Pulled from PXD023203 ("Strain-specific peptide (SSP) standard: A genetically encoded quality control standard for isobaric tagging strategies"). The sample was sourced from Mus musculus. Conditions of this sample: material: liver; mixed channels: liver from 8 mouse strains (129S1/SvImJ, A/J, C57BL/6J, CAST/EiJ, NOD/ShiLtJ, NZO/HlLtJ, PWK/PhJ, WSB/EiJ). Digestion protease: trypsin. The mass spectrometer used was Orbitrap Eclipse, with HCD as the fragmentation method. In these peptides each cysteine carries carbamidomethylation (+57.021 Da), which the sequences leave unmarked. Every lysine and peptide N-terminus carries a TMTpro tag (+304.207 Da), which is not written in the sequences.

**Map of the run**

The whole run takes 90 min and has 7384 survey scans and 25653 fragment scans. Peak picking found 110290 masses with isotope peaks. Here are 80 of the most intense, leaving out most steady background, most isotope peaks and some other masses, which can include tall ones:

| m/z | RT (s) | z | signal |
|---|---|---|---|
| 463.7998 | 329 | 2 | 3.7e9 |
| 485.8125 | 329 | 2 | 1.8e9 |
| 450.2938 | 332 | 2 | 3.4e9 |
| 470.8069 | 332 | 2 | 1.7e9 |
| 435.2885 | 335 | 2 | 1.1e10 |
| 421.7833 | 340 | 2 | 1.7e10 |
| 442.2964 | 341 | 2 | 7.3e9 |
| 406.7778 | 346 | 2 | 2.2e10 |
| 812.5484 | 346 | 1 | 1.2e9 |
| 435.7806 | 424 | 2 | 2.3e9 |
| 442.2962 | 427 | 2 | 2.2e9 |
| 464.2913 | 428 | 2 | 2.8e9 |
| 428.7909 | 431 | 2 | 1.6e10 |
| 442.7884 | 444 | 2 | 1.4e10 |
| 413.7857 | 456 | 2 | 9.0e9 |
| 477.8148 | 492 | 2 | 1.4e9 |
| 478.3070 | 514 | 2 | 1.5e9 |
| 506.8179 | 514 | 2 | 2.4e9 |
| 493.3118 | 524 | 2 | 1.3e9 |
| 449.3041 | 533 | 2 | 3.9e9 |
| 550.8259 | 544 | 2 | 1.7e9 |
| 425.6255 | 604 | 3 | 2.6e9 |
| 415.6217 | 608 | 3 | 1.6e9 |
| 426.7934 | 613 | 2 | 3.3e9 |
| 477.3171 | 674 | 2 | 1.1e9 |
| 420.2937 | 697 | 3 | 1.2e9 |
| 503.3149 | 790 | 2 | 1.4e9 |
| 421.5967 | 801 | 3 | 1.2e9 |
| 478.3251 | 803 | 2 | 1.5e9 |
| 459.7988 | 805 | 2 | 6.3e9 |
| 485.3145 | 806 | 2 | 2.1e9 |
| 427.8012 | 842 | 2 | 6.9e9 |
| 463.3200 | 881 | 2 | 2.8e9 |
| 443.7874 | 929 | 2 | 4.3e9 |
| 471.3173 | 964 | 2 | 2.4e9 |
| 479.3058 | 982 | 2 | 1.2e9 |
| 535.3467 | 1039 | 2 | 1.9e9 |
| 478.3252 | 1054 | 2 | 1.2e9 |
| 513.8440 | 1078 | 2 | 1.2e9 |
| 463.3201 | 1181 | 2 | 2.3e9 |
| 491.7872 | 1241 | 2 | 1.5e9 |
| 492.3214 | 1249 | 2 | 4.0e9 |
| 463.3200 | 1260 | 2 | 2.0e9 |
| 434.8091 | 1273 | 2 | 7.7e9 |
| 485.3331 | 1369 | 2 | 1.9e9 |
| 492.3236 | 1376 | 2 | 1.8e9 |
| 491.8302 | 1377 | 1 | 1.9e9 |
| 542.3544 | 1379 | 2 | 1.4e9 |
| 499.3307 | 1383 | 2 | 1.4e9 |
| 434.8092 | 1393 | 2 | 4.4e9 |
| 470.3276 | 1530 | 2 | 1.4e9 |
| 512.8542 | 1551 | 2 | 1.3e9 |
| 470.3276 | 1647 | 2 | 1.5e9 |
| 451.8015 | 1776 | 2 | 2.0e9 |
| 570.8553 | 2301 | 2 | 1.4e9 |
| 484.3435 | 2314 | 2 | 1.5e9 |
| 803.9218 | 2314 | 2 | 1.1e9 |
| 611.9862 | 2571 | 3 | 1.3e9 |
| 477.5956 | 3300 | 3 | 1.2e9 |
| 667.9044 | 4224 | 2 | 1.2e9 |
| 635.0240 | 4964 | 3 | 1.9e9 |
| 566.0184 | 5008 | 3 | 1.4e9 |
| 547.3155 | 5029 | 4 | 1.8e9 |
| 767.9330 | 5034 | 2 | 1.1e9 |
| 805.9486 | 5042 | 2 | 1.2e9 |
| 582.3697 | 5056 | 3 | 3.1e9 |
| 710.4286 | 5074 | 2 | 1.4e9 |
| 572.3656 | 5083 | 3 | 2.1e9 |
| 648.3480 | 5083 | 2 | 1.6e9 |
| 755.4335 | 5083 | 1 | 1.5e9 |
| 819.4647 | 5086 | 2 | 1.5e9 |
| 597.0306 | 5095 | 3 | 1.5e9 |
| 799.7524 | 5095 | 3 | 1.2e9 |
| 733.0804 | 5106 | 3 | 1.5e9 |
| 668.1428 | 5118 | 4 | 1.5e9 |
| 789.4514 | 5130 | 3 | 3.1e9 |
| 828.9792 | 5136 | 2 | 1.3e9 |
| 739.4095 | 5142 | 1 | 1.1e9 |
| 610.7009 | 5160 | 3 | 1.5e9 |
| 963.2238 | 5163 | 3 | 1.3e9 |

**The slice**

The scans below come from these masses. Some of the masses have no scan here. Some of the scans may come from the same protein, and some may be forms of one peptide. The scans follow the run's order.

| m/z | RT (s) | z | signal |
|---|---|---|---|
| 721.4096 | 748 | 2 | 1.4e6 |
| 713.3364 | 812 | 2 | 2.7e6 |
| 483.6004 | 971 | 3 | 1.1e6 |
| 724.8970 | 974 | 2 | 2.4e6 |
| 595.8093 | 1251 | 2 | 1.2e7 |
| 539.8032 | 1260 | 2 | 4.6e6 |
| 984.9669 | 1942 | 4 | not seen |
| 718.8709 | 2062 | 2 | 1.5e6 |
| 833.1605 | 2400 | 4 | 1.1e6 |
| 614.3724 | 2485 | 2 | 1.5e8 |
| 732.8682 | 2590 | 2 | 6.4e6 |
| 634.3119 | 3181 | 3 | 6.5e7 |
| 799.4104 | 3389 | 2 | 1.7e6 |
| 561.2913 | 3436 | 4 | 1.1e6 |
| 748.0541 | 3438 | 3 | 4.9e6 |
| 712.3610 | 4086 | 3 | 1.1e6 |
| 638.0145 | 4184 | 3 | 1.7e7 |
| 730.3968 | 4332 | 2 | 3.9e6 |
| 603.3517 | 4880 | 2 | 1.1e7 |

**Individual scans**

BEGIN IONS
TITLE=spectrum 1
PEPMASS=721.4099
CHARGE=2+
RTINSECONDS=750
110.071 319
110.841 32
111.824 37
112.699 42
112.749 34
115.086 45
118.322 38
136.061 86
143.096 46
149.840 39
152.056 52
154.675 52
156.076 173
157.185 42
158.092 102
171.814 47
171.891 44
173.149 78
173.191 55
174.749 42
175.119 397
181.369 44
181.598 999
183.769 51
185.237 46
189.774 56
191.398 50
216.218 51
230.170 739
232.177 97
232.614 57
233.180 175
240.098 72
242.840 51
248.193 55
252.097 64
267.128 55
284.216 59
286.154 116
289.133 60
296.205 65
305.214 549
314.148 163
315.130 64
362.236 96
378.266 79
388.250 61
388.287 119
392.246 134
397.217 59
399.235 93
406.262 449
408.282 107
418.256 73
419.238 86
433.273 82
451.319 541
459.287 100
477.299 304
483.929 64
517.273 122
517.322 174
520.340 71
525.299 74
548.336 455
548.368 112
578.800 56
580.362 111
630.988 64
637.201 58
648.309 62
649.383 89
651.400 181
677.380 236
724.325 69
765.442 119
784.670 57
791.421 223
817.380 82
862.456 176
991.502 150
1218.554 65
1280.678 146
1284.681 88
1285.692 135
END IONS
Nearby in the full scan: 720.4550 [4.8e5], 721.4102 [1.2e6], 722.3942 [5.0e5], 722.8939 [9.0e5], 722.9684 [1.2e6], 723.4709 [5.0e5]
Candidate sequences:
  TAAENAEK (99%)
Fragment assignments: intact tag 305.214; int AEN 315.130; a1 378.266; b1 406.262; y1 451.319; b2-H2O 459.287; b2 477.299; a3 520.340; b3 548.336; y2 580.362; a4 649.383; y3 651.400; b4 677.380; y4 765.442; b5 791.421; b6 862.456; b7 991.502

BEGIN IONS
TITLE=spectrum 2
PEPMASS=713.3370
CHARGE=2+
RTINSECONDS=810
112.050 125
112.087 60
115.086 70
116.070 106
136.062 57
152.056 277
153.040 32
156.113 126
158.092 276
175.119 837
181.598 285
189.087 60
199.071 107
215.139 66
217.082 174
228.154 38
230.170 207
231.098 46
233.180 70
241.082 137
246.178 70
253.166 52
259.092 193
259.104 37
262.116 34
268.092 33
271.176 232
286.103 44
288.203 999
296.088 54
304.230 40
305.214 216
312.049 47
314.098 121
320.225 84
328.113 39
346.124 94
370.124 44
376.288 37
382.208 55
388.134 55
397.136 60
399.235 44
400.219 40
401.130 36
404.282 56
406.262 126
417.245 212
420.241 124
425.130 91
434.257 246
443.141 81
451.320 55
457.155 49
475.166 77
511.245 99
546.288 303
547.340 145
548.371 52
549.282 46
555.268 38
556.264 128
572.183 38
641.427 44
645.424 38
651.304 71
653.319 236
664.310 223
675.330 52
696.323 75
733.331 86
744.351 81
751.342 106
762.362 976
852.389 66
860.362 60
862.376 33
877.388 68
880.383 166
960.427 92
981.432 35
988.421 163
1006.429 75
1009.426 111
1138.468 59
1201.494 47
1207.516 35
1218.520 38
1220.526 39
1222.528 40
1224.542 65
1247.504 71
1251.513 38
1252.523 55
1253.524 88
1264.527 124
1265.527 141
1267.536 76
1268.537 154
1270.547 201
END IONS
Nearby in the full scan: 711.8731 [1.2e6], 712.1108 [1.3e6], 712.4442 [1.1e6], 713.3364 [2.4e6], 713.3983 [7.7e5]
Candidate sequences:
  DT[Formyl]DSEEEIR (90%)
Fragment assignments: immonium R-NH3 112.087; y1-NH3 158.092; y1 175.119; int SE-CO 189.087; int SE-H2O 199.071; int SE 217.082; int EE-CO 231.098; int EE-H2O 241.082; int EE 259.092; y2-NH3 271.176; y2 288.203; intact tag 305.214; int SEE-H2O 328.113; int SEE 346.124; int EEE-H2O 370.124; int EEE 388.134; y3-H2O 399.235; y3-NH3 400.219; y3 417.245; b1 420.241; int SEEE 475.166; y4 546.288; b2 549.282; b3 664.310; y5 675.330; b4-H2O 733.331; y6-H2O 744.351; b4 751.342; y6 762.362; a5 852.389; y7-NH3 860.362; b5-H2O 862.376; y7 877.388; b5 880.383; a6 981.432; y8-H2O 988.421; y8 1006.429; b6 1009.426; b7 1138.468

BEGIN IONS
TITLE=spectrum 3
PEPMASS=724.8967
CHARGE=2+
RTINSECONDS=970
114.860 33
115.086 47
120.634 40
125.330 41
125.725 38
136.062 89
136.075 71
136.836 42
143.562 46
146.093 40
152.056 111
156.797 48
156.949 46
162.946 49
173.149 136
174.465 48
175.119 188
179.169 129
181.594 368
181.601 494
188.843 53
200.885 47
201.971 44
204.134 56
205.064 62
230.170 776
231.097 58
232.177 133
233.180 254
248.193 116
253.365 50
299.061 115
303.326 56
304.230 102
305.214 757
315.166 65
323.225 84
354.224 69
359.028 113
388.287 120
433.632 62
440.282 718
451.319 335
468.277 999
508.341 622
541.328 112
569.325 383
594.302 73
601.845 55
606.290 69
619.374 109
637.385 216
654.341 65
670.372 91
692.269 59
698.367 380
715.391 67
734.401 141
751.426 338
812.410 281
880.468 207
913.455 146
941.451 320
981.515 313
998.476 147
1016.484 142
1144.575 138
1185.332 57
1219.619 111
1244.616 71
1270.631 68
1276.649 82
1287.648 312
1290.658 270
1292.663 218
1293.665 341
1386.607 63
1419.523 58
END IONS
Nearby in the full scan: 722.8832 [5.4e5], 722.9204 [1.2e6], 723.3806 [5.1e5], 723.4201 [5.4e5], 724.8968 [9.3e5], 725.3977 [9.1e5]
Candidate sequences:
  YTENEGK (99%)
Fragment assignments: immonium Y 136.075; int TE 231.097; intact tag 305.214; a1 440.282; y1 451.319; b1 468.277; y2 508.341; a2 541.328; b2 569.325; y3-H2O 619.374; y3 637.385; a3 670.372; b3 698.367; y4-NH3 734.401; y4 751.426; b4 812.410; y5 880.468; a5 913.455; b5 941.451; y6 981.515; b6 998.476

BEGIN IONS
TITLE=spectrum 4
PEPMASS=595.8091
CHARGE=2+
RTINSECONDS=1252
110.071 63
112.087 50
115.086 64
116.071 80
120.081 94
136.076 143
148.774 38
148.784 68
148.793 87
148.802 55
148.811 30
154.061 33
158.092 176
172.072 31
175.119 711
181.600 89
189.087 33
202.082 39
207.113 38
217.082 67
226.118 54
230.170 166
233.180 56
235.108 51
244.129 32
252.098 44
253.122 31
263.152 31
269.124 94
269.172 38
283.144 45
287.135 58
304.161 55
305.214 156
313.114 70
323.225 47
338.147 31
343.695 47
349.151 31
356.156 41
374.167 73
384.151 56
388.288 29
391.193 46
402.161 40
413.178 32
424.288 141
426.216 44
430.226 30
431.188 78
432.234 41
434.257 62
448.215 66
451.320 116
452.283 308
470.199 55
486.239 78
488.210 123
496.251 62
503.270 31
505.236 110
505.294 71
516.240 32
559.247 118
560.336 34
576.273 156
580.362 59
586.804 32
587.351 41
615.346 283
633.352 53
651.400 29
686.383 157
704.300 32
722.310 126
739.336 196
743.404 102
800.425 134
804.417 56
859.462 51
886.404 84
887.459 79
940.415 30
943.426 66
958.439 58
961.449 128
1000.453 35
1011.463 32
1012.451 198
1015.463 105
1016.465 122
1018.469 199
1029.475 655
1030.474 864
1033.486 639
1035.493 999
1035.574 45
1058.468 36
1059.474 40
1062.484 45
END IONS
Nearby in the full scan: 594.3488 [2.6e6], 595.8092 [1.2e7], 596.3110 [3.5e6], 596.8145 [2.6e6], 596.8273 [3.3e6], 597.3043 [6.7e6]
Candidate sequences:
  FYAGGSER (99%)
Fragment assignments: immonium R-NH3 112.087; immonium F 120.081; immonium Y 136.076; y1-NH3 158.092; y1 175.119; int GGS 202.082; y5 2+ 253.122; y2-NH3 287.135; y2 304.161; intact tag 305.214; int YAGG 349.151; y3-NH3 374.167; y3 391.193; a1 424.288; y4-NH3 431.188; y4 448.215; b1 452.283; y5-NH3 488.210; y5 505.236; y6-NH3 559.247; y6 576.273; p-H2O 2+ 586.804; a2 587.351; b2 615.346; b3 686.383; y7-NH3 722.310; y7 739.336; b4 743.404; b5 800.425; a6 859.462; b6 887.459

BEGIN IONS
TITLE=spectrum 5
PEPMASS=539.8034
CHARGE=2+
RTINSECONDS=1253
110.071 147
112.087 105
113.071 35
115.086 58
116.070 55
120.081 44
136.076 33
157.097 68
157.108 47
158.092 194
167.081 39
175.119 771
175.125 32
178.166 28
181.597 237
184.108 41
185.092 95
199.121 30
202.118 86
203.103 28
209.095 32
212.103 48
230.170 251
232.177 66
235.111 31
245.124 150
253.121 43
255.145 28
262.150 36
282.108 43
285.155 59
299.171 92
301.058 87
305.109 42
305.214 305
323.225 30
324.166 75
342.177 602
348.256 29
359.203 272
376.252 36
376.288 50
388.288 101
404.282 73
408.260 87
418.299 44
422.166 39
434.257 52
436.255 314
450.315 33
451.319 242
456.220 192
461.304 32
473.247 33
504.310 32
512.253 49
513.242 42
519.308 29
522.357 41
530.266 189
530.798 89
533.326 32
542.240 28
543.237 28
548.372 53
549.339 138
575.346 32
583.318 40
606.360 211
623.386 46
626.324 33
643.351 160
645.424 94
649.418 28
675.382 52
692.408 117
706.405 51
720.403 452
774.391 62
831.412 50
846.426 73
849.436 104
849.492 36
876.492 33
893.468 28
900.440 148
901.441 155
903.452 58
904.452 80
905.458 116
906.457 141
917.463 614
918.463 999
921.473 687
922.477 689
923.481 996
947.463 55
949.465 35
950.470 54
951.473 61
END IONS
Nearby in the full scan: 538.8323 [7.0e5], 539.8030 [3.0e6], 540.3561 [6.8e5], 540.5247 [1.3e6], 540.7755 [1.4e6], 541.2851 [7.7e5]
Candidate sequences:
  MLGNPSR (99%)
Fragment assignments: immonium R-NH3 112.087; y1-H2O 157.108; y1-NH3 158.092; y1 175.119; y2-NH3 245.124; y2 262.150; int LGN 285.155; intact tag 305.214; y3-NH3 342.177; y3 359.203; a1 408.260; b1 436.255; y4-NH3 456.220; y4 473.247; y5-H2O 512.253; y5-NH3 513.242; y5 530.266; p-H2O 2+ 530.798; b2 549.339; b3 606.360; y6-NH3 626.324; y6 643.351; a4 692.408; b4 720.403

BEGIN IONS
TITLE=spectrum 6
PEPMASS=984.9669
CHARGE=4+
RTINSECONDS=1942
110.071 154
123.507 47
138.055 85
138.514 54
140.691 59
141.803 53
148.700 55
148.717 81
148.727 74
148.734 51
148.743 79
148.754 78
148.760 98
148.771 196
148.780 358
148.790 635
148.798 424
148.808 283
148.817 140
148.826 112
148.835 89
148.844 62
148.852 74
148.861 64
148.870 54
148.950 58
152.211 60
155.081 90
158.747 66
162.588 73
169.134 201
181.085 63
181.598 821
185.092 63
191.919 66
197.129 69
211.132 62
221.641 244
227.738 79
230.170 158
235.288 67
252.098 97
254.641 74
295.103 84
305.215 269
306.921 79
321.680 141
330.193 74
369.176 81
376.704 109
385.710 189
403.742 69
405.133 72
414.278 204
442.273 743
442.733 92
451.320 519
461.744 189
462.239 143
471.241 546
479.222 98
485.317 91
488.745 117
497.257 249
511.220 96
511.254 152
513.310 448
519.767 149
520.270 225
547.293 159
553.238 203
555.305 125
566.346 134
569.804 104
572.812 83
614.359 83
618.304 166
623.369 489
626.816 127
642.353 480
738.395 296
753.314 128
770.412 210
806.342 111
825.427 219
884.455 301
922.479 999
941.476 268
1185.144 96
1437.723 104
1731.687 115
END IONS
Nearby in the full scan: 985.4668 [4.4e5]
Candidate sequences:
  HAEQNGPVDGQGDNPGSQAAEHGADTAVPSDGDK (90%)
Fragment assignments: immonium H 110.071; int GP 155.081; int PV-CO 169.134; int PS 185.092; int PV 197.129; b1 2+ 221.641; intact tag 305.215; b3 2+ 321.680; int GPVD 369.176; b4-H2O 2+ 376.704; b4 2+ 385.710; a1 414.278; b1 442.273; b5 2+ 442.733; y1 451.320; y6 2+ 461.744; b6-H2O 2+ 462.239; b6 2+ 471.241; a2 485.317; b7-NH3 2+ 511.254; b2 513.310; b7 2+ 519.767; y2 566.346; a3 614.359; b9-NH3 2+ 618.304; y3 623.369; b9 2+ 626.816; b3 642.353; y4 738.395; b4 770.412; y5 825.427; b5 884.455; y6 922.479; b6 941.476

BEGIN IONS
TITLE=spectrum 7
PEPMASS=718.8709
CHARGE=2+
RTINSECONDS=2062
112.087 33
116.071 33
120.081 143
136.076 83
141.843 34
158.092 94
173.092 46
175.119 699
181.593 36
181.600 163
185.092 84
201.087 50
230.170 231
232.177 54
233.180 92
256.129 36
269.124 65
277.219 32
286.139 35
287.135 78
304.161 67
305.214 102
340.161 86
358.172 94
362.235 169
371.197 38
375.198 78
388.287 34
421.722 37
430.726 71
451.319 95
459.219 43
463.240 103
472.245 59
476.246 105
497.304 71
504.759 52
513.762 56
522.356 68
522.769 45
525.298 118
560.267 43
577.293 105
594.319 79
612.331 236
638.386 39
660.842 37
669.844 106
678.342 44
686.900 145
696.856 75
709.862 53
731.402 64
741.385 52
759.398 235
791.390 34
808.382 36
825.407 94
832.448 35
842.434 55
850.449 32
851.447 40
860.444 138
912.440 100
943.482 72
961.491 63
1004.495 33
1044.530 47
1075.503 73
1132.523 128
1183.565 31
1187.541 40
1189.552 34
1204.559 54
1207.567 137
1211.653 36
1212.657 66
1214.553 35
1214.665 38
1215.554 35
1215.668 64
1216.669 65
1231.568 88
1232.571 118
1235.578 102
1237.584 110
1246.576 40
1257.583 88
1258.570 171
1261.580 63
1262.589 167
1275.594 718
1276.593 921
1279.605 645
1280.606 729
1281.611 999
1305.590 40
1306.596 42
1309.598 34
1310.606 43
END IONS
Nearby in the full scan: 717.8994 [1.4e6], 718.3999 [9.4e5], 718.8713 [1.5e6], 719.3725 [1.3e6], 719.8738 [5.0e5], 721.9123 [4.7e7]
Candidate sequences:
  GYSFTTTAER (99%)
Fragment assignments: immonium R-NH3 112.087; immonium F 120.081; immonium Y 136.076; y1-NH3 158.092; y1 175.119; y2-NH3 287.135; y2 304.161; intact tag 305.214; y3-NH3 358.172; b1 362.235; y3 375.198; y4-NH3 459.219; y4 476.246; a2 497.304; b2 525.298; y5-NH3 560.267; y5 577.293; b3-H2O 594.319; b3 612.331; y6 678.342; p-H2O 2+ 709.862; a4 731.402; b4-H2O 741.385; b4 759.398; y7-NH3 808.382; y7 825.407; a5 832.448; b5-H2O 842.434; b5 860.444; y8 912.440; b6-H2O 943.482; b6 961.491; b7-H2O 1044.530; y9 1075.503

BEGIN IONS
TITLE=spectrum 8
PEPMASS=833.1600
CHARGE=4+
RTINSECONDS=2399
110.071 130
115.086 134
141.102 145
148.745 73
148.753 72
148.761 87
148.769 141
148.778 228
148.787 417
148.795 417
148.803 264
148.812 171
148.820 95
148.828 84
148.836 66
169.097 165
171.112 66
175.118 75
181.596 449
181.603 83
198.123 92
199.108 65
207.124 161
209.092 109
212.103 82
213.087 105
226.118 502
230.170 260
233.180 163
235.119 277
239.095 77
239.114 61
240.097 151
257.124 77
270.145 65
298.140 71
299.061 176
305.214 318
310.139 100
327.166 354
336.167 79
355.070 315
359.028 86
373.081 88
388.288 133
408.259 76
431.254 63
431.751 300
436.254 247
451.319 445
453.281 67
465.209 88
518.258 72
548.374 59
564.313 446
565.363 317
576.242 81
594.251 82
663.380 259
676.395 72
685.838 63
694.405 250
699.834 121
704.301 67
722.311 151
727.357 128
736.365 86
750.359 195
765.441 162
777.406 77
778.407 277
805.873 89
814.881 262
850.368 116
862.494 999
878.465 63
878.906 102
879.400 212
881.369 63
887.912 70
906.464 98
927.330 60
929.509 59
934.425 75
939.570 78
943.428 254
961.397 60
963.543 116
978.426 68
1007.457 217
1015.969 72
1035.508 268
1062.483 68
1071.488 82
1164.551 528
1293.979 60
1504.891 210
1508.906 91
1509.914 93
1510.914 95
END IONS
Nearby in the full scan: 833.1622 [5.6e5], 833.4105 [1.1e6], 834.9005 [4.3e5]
Candidate sequences:
  MQVDQEEPHTEEQQQPQTPAENK (99%)
Fragment assignments: immonium H 110.071; int PA-CO 141.102; int PA 169.097; int TP-CO 171.112; int QP-CO 198.123; int TP 199.108; int PH-CO 207.124; int QP 226.118; int PH 235.119; int HT 239.114; int QQ 257.124; int TPA 270.145; int PAE 298.140; intact tag 305.214; int PQT 327.166; int PHT 336.167; a1 408.259; y5 2+ 431.751; b1 436.254; y1 451.319; int EPHT 465.209; b2 564.313; y2 565.363; int PHTEE 594.251; b3 663.380; y3-H2O 676.395; y3 694.405; b9 2+ 699.834; int PHTEEQ 722.311; b10 2+ 750.359; y4 765.441; b4 778.407; b11-H2O 2+ 805.873; b11 2+ 814.881; y5 862.494; b12 2+ 879.400; b5 906.464; b13-H2O 2+ 934.425; b13 2+ 943.428; y6 963.543; b14 2+ 1007.457; b6 1035.508; b15-H2O 2+ 1062.483; b15 2+ 1071.488; b7 1164.551

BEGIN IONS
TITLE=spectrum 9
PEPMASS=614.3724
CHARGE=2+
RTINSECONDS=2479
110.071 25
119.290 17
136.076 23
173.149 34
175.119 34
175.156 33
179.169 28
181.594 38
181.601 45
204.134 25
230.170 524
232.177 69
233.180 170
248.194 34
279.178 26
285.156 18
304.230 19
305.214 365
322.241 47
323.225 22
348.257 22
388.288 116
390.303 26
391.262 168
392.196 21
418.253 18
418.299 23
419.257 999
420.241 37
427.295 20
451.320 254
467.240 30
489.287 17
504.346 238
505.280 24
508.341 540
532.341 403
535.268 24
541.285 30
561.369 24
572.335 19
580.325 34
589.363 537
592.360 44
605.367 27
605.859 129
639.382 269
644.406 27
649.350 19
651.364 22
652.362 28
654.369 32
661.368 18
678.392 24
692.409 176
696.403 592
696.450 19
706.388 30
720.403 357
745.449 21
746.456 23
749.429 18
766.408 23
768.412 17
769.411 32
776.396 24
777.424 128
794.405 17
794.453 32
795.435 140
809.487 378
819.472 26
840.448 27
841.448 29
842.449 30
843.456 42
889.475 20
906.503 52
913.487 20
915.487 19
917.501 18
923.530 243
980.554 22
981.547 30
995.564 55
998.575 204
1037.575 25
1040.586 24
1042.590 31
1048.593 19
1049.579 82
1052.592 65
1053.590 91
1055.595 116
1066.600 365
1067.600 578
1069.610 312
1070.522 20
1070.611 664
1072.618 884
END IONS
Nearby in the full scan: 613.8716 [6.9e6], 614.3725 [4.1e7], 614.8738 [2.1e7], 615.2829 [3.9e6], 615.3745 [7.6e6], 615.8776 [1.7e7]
Candidate sequences: unidentified

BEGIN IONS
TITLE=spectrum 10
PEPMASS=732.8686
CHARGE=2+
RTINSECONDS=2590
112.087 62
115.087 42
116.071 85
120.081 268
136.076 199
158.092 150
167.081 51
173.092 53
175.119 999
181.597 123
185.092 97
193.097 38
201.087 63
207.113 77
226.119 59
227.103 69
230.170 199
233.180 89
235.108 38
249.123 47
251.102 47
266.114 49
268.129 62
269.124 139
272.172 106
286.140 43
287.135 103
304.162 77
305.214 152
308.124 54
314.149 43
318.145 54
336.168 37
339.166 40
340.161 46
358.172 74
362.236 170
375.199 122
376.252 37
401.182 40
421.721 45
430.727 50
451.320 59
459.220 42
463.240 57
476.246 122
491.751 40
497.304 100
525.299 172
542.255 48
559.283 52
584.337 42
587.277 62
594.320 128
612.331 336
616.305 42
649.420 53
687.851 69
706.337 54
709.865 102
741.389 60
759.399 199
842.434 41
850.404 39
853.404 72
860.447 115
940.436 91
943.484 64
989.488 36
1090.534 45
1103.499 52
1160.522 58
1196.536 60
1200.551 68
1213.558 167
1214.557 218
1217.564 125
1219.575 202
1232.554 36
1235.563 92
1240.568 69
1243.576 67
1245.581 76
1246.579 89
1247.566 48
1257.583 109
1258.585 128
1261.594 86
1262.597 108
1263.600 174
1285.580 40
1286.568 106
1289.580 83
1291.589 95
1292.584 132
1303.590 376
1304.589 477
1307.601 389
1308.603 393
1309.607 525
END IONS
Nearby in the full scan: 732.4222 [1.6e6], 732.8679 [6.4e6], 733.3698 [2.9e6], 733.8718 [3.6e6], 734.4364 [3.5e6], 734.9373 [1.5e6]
Against scan 7, this peptide measures about 28.00 Da heavier. The peaks in common include that scan's b2, b3, b4, b5, y1, y2, y3 and y4. Shifted by that mass: that scan's b6 to 989.488, y6 to 706.337, y7 to 853.404, y8 to 940.436, y9 to 1103.499.
Candidate sequences:
  GYSFTT[Formyl]TAER (90%)
Fragment assignments: immonium R-NH3 112.087; immonium F 120.081; immonium Y 136.076; y1-NH3 158.092; y1 175.119; y2-NH3 287.135; y2 304.162; intact tag 305.214; y3-NH3 358.172; b1 362.236; y3 375.199; y4-NH3 459.220; y4 476.246; a2 497.304; b2 525.299; a3 584.337; y5-H2O 587.277; b3-H2O 594.320; b3 612.331; y6 706.337; b4-H2O 741.389; b4 759.399; b5-H2O 842.434; y7 853.404; b5 860.447; y8 940.436; b6 989.488; b7 1090.534; y9 1103.499

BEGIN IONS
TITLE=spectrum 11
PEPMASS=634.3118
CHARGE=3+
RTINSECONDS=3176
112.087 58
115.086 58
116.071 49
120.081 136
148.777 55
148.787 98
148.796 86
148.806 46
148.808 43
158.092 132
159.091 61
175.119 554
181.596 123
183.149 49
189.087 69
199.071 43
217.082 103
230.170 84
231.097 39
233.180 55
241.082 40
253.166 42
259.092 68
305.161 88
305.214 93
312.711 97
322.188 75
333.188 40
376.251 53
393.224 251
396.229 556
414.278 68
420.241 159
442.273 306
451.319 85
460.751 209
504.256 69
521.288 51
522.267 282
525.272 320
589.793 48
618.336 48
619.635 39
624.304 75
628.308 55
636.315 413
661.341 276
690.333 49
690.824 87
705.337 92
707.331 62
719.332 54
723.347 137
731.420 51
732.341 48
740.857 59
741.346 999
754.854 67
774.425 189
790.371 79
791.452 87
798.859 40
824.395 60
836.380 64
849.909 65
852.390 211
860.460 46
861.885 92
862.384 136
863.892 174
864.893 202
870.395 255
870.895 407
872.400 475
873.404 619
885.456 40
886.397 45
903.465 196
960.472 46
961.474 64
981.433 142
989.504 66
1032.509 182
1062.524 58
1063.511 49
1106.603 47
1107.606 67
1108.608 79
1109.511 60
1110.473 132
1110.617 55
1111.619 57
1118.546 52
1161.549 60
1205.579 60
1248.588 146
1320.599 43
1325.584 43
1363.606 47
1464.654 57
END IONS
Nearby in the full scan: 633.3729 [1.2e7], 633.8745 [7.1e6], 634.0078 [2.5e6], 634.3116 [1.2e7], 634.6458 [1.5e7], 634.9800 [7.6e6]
Candidate sequences:
  DTDSEEEIREAFR (99%)
Fragment assignments: immonium R-NH3 112.087; immonium F 120.081; y1-NH3 158.092; y1 175.119; int TD-CO 189.087; int TD-H2O 199.071; int TD 217.082; int EE-CO 231.097; int EE-H2O 241.082; int EE 259.092; y2-NH3 305.161; intact tag 305.214; y2 322.188; y3 393.224; y6 2+ 396.229; b1 420.241; y7 2+ 460.751; y4-H2O 504.256; b2 521.288; y4 522.267; y8 2+ 525.272; y9 2+ 589.793; y10-H2O 2+ 624.304; p-H2O 3+ 628.308; b3 636.315; y5-NH3 661.341; b9 2+ 690.333; y11 2+ 690.824; b4-H2O 705.337; b4 723.347; y12-H2O 2+ 732.341; y12 2+ 741.346; b10 2+ 754.854; y6-NH3 774.425; b11 2+ 790.371; y6 791.452; a5 824.395; b5 852.390; y7-NH3 903.465; b6 981.433; y8-NH3 1032.509; b7 1110.473; y9-NH3 1161.549; y10-NH3 1248.588; y11-NH3 1363.606; y12-NH3 1464.654

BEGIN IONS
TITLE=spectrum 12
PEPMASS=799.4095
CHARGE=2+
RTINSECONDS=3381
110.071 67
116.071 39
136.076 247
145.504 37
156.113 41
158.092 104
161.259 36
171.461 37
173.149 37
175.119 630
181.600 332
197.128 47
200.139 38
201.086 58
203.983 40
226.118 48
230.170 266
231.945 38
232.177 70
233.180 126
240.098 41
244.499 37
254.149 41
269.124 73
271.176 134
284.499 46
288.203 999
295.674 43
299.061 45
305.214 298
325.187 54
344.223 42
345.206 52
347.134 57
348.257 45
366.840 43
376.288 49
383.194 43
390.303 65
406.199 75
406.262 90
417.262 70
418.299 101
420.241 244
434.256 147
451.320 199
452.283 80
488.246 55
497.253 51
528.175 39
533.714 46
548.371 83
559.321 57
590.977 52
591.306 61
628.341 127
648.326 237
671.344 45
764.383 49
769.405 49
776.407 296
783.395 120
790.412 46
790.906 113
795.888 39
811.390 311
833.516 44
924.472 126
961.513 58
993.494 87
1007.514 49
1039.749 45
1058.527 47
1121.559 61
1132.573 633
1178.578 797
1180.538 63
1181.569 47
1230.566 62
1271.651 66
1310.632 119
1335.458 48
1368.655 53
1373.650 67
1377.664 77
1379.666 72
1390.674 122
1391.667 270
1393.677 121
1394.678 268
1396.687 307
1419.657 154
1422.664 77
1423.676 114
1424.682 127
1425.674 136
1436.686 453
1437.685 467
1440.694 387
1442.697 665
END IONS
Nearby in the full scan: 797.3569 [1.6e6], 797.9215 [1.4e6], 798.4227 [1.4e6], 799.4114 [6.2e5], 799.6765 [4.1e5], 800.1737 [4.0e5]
Candidate sequences:
  DGNGYIS[Formyl]AAELR (85%)
  other (15%)
Fragment assignments: immonium Y 136.076; y1-NH3 158.092; y1 175.119; y2-NH3 271.176; y2 288.203; intact tag 305.214; b1 420.241; y5 559.321; b3 591.306; b4 648.326; a5 783.395; b5 811.390; b6 924.472; y9 1007.514; y10 1121.559; y11 1178.578; b9 1181.569

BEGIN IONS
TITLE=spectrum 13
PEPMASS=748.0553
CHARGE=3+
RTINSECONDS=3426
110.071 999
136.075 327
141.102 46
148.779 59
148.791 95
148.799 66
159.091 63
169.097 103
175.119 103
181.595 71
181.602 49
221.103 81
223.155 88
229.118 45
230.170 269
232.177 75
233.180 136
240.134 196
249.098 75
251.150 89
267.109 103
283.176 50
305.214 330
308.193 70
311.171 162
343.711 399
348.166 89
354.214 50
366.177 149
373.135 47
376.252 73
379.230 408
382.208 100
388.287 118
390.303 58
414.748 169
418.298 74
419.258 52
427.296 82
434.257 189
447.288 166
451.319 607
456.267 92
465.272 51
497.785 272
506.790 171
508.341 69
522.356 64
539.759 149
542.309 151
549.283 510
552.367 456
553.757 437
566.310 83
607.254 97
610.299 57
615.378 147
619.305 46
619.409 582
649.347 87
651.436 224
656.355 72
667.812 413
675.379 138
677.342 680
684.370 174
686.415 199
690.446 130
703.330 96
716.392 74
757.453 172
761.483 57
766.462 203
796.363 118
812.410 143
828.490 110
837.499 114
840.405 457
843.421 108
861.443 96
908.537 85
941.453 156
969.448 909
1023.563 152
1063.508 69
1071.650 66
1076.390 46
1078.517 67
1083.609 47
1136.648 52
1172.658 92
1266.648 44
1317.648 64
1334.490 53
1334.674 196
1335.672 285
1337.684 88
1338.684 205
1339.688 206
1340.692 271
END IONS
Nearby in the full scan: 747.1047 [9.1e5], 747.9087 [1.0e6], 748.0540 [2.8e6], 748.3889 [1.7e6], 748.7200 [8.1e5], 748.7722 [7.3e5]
Candidate sequences:
  EDQYEHLDAADVTK (99%)
Fragment assignments: immonium H 110.071; immonium Y 136.075; int HL-CO 223.155; int LD 229.118; int EH-H2O 249.098; int HL 251.150; int EH 267.109; intact tag 305.214; int HLD 366.177; int DAAD 373.135; y5 2+ 419.258; b1 434.257; y1 451.319; b2 549.283; y2 552.367; b6 2+ 553.757; b7 2+ 610.299; a3 649.347; y3 651.436; b8 2+ 667.812; b3 677.342; b9 2+ 703.330; y4 766.462; b11 2+ 796.363; a4 812.410; y5 837.499; b4 840.405; y6 908.537; a5 941.453; b5 969.448; y7 1023.563; y8 1136.648

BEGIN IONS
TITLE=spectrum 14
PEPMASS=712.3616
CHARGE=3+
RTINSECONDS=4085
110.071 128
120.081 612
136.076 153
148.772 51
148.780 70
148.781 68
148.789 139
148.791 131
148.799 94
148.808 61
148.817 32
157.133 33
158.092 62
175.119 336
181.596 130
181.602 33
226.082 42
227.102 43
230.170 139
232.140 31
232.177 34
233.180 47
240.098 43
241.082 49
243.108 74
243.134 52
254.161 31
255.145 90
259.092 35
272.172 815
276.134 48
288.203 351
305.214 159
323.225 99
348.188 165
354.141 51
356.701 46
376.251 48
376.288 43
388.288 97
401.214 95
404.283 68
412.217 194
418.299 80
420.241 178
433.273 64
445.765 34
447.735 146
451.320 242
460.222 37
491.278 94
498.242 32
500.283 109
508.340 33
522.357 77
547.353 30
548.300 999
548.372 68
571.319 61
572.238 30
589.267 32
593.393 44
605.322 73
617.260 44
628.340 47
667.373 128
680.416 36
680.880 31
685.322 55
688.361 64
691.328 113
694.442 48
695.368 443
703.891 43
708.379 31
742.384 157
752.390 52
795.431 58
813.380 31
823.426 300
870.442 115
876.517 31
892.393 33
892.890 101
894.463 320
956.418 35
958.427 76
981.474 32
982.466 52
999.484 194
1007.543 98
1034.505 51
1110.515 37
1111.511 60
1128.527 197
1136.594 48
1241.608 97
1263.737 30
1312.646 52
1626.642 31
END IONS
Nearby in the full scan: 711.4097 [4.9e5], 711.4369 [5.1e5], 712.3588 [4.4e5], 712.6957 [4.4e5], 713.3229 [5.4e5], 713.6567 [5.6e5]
Candidate sequences:
  DAGFQALEEQNQVEPR (99%)
Fragment assignments: immonium F 120.081; y1-NH3 158.092; y1 175.119; int EP 227.102; int EE-H2O 241.082; int QN 243.108; int LE 243.134; y2-H2O 254.161; y2-NH3 255.145; int EE 259.092; y2 272.172; int FQ 276.134; intact tag 305.214; y3 401.214; b1 420.241; b2 491.278; y4 500.283; b3 548.300; y5 628.340; a4 667.373; b4 695.368; y6 742.384; a5 795.431; b5 823.426; y7 870.442; b6 894.463; y8-H2O 981.474; y8-NH3 982.466; y8 999.484; b7 1007.543; y9-H2O 1110.515; y9-NH3 1111.511; y9 1128.527; b8 1136.594; y10 1241.608; y11 1312.646

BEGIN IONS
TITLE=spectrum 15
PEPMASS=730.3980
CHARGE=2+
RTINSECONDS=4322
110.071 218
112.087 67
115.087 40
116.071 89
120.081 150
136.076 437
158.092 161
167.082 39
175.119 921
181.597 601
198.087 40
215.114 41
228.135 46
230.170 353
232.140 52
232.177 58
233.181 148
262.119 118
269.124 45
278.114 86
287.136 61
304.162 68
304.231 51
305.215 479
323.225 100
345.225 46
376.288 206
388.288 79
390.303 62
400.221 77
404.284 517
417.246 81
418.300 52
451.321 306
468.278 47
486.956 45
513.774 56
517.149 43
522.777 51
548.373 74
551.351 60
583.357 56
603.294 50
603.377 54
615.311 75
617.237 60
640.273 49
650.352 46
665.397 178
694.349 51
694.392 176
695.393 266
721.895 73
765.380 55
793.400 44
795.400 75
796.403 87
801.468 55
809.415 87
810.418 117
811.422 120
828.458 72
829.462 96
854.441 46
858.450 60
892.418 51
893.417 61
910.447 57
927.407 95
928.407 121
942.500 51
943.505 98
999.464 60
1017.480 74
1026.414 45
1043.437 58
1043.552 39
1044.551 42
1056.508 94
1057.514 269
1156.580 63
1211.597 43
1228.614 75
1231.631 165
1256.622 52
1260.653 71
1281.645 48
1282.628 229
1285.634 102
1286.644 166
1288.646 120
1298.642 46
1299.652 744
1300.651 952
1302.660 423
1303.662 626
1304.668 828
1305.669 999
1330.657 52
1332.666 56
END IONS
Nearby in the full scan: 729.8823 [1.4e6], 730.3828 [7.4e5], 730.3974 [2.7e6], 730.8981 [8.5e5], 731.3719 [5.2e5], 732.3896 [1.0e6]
Candidate sequences:
  VFNYNTLER (99%)
Fragment assignments: immonium R-NH3 112.087; immonium F 120.081; immonium Y 136.076; y1-NH3 158.092; y1 175.119; y2-NH3 287.136; y2 304.162; intact tag 305.215; a1 376.288; y3-NH3 400.221; b1 404.284; y3 417.246; b2 551.351; y5-NH3 615.311; b3 665.397; y6 795.400; b4 828.458; y7-NH3 892.418; b5 942.500; b6 1043.552; b6 13C 1044.551; y8 1056.508

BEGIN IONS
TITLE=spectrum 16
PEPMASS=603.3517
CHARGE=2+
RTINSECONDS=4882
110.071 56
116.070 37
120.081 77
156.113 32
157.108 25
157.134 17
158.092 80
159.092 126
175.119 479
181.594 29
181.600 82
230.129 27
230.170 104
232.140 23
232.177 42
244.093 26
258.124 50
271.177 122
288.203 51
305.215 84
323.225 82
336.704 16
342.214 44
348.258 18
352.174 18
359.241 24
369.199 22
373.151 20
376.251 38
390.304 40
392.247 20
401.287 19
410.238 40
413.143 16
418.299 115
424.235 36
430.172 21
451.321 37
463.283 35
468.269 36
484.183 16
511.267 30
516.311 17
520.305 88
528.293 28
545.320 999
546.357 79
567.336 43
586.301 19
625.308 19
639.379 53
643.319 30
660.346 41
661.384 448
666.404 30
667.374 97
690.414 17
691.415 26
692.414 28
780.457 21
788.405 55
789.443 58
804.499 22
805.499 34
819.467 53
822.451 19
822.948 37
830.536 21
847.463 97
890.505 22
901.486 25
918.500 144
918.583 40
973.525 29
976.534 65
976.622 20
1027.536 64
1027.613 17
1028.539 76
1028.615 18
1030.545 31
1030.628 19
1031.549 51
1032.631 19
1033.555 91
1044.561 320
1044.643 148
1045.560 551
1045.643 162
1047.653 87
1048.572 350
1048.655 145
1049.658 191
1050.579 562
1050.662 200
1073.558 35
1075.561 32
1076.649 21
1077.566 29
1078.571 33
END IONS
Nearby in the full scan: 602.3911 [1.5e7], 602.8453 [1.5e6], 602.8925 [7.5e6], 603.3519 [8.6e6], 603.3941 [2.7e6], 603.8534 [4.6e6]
Candidate sequences:
  LQDWALR (99%)
Fragment assignments: y1-H2O 157.108; y1-NH3 158.092; immonium W 159.092; y1 175.119; y2-NH3 271.177; y2 288.203; intact tag 305.215; y3-NH3 342.214; y3 359.241; int DWA 373.151; a1 390.304; b1 418.299; int QDW 430.172; y4-NH3 528.293; y4 545.320; b2 546.357; y5-NH3 643.319; y5 660.346; b3 661.384; y6 788.405; a4 819.467; b4 847.463; a5 890.505; b5 918.500

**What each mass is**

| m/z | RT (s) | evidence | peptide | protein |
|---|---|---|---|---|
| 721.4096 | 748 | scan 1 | TAAENAEK | Lrrfip2 |
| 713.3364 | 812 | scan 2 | DT[Formyl]DSEEEIR | Calm1 (or a close relative) |
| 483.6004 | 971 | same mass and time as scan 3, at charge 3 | YTENEGK | Hspa4 |
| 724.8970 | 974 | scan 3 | YTENEGK | Hspa4 |
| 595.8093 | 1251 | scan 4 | FYAGGSER | Nsfl1c |
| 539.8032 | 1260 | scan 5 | MLGNPSR | Fkbp8 |
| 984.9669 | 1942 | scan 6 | HAEQNGPVDGQGDNPGSQAAEHGADTAVPSDGDK | Hspa4 |
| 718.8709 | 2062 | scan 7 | GYSFTTTAER | Actg1 (or a close relative) |
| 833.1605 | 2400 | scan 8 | MQVDQEEPHTEEQQQPQTPAENK | a variant or close relative of Hspa4 |
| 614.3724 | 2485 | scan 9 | unassigned | - |
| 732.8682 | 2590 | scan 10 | GYSFTT[Formyl]TAER | Actg1 (or a close relative) |
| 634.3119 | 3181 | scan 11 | DTDSEEEIREAFR | Calm1 (or a close relative) |
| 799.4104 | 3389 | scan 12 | DGNGYIS[Formyl]AAELR | Calm1 |
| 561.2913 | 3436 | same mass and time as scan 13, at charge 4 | EDQYEHLDAADVTK | Hspa4 |
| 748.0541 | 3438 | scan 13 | EDQYEHLDAADVTK | Hspa4 |
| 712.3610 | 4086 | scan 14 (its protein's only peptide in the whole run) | DAGFQALEEQNQVEPR | Golim4 (rests on one peptide) |
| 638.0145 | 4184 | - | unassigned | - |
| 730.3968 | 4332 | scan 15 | VFNYNTLER | Copb2 |
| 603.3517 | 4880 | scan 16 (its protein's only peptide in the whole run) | LQDWALR | Gamt (rests on one peptide) |

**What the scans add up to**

- Scans 2, 11 and 12: 3 peptides of Calmodulin-1 (Calm1, P0DP26). These scans cover residues 79-91 and 96-107 of its 149 residues. 2 of the peptides could also come from a close relative.
- Scans 3, 6, 8 and 13: 4 peptides of Heat shock 70 kDa protein 4 (Hspa4, Q61316) or of its close relatives.